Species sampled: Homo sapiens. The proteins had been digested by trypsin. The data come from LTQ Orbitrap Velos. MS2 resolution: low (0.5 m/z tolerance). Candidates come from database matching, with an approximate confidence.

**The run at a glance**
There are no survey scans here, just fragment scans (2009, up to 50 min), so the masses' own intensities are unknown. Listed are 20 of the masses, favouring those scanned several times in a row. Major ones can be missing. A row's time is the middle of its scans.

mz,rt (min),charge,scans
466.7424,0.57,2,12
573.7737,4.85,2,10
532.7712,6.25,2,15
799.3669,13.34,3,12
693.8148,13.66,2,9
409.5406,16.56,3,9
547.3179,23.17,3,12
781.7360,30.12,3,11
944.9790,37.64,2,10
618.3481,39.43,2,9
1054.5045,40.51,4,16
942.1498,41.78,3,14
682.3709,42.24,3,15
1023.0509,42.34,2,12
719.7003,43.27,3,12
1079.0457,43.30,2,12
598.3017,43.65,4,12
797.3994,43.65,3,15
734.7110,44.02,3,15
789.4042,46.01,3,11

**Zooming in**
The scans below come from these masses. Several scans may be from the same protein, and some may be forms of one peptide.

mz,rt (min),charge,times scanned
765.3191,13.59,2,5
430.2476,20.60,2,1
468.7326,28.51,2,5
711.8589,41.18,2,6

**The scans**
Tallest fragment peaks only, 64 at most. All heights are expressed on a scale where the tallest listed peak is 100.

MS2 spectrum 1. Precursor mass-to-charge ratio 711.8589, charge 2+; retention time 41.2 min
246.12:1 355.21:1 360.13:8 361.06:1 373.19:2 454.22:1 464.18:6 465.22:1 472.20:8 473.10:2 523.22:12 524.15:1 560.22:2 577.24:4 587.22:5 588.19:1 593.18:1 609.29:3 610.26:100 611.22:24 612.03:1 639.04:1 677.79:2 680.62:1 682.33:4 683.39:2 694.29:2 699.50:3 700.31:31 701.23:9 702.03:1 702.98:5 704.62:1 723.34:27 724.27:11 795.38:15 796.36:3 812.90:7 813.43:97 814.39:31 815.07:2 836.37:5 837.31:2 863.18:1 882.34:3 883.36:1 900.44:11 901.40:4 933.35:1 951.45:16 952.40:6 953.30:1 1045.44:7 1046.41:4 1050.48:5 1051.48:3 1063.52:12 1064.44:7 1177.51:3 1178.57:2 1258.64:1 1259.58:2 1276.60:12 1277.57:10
Fragment assignments: 360.13 [y3]; 523.22 [y4]; 610.26 [y5]; 723.34 [y6]; 836.37 [y7]; 951.45 [y8]; 1050.48 [y9]; 373.19 [b4]; 472.20 [b5]; 587.22 [b6]; 700.31 [b7]; 813.43 [b8]; 900.44 [b9]; 1063.52 [b10]; 1177.51 [b11]; 1276.60 [b12]; 454.22 [b5-H2O]; 682.33 [b7-H2O]; 795.38 [b8-H2O]; 882.34 [b9-H2O]; 1045.44 [b10-H2O]; 1258.64 [b12-H2O]; 702.98 [p-H2O²⁺]; 361.06 [y3 13C]; 473.10 [b5 13C]; 524.15 [y4 13C]; 588.19 [b6 13C]; 611.22 [y5 13C]; 683.39 [b7-H2O 13C]; 701.23 [b7 13C]; 724.27 [y6 13C]; 796.36 [b8-H2O 13C]; 814.39 [b8 13C]; 837.31 [y7 13C]; 883.36 [b9-H2O 13C]; 901.40 [b9 13C]; 952.40 [y8 13C]; 1046.41 [b10-H2O 13C]; 1051.48 [y9 13C]; 1064.44 [b10 13C]; 1178.57 [b11 13C]; 1277.57 [b12 13C]
Sequences that fit:
- ADSVVDLLSYNVQ (99%)
Source protein: Apolipoprotein B-100 (APOB, P04114)

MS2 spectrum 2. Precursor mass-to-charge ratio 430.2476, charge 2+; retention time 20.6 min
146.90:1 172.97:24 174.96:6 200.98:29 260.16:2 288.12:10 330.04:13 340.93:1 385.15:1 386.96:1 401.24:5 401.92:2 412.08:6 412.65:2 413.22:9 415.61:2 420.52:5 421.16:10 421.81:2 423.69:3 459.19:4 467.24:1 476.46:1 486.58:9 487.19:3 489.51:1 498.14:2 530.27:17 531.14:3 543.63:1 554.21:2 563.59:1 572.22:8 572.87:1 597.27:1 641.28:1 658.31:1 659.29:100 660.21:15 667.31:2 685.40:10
Fragment assignments: 174.96 [y1]; 288.12 [y2]; 659.29 [y5]; 330.04 [y5²⁺]; 200.98 [b2]; 572.22 [b5]; 685.40 [b6]; 172.97 [a2]; 421.16 [p-H2O²⁺]; 660.21 [y5 13C]
Sequences that fit:
- ISLEELR (25%)
- SIEERIL (15%)
- SLEERII (15%)

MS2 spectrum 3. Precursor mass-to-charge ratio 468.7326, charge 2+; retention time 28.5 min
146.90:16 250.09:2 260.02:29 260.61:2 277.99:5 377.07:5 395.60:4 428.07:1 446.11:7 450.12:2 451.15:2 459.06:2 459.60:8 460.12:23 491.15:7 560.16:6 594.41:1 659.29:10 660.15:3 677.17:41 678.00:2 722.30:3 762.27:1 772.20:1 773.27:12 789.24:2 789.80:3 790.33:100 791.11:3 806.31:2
Fragment assignments: 146.90 [y1]; 260.02 [y2]; 773.27 [y6]; 677.17 [b5]; 790.33 [b6]; 395.60 [b6²⁺]; 659.29 [b5-H2O]; 459.60 [p-H2O²⁺]; 678.00 [b5 13C]
Sequences that fit:
- YTHQFLQ (90%)
Source protein: Inositol 1,4,5-trisphosphate-gated calcium channel ITPR3 (ITPR3, Q14573)

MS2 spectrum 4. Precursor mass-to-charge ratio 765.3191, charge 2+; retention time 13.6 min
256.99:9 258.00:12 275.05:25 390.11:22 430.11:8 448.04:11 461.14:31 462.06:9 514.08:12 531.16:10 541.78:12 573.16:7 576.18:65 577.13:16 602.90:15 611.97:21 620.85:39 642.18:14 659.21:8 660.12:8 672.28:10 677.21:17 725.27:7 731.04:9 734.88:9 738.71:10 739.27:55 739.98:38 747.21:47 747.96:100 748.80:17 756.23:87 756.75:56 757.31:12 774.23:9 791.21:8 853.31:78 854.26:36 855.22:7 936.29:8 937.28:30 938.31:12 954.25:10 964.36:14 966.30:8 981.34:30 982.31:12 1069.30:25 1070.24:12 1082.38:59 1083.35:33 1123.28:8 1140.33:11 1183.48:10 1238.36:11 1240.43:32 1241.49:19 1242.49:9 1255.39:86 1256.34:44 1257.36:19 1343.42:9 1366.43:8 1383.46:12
Fragment assignments: 275.05 [y2]; 390.11 [y3]; 461.14 [y4]; 576.18 [y5]; 739.27 [y6]; 853.31 [y7]; 981.34 [y8]; 1082.38 [y9]; 541.78 [y9²⁺]; 1183.48 [y10]; 1240.43 [y11]; 620.85 [y11²⁺]; 1343.42 [y12]; 672.28 [y12²⁺]; 448.04 [b4]; 677.21 [b6]; 791.21 [b7]; 954.25 [b8]; 1069.30 [b9]; 1140.33 [b10]; 1255.39 [b11]; 1383.46 [b12]; 256.99 [y2-H2O]; 258.00 [y2-NH3]; 964.36 [y8-NH3]; 430.11 [b4-H2O]; 531.16 [b5-H2O]; 659.21 [b6-H2O]; 774.23 [b7-NH3]; 936.29 [b8-H2O]; 937.28 [b8-NH3]; 1123.28 [b10-NH3]; 1238.36 [b11-NH3]; 1366.43 [b12-NH3]; 756.23 [p-H2O²⁺]; 462.06 [y4 13C]; 577.13 [y5 13C]; 854.26 [y7 13C]; 938.31 [b8-NH3 13C]; 982.31 [y8 13C]; 1070.24 [b9 13C]; 1083.35 [y9 13C]; 1241.49 [y11 13C]; 1256.34 [b11 13C]
Sequences that fit:
- WCGTTQNYDADQK (99%)
Source protein: Fibronectin (FN1, P02751)

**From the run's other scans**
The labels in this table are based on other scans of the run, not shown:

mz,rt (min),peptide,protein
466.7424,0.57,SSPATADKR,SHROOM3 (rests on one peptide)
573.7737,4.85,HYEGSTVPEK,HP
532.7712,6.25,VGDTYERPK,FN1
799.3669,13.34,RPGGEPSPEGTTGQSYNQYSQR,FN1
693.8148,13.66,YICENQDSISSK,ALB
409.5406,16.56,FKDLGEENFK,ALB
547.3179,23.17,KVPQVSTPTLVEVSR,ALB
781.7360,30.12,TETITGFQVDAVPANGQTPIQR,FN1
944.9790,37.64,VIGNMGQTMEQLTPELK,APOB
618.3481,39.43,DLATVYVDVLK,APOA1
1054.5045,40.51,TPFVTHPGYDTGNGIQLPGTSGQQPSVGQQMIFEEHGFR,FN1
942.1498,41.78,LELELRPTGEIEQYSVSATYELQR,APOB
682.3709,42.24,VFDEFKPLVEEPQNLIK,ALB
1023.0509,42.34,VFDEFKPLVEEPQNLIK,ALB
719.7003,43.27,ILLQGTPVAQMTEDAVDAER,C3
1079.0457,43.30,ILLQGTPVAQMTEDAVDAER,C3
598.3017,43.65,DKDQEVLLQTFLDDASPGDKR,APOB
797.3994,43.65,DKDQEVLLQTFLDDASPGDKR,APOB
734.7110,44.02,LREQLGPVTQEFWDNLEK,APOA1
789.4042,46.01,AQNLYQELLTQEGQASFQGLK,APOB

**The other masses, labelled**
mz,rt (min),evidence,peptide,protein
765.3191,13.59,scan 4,WCGTTQNYDADQK,FN1
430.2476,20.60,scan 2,ISLEELR (only a guess),-
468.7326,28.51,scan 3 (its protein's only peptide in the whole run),YTHQFLQ,ITPR3 (rests on one peptide)
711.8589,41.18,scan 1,ADSVVDLLSYNVQ,APOB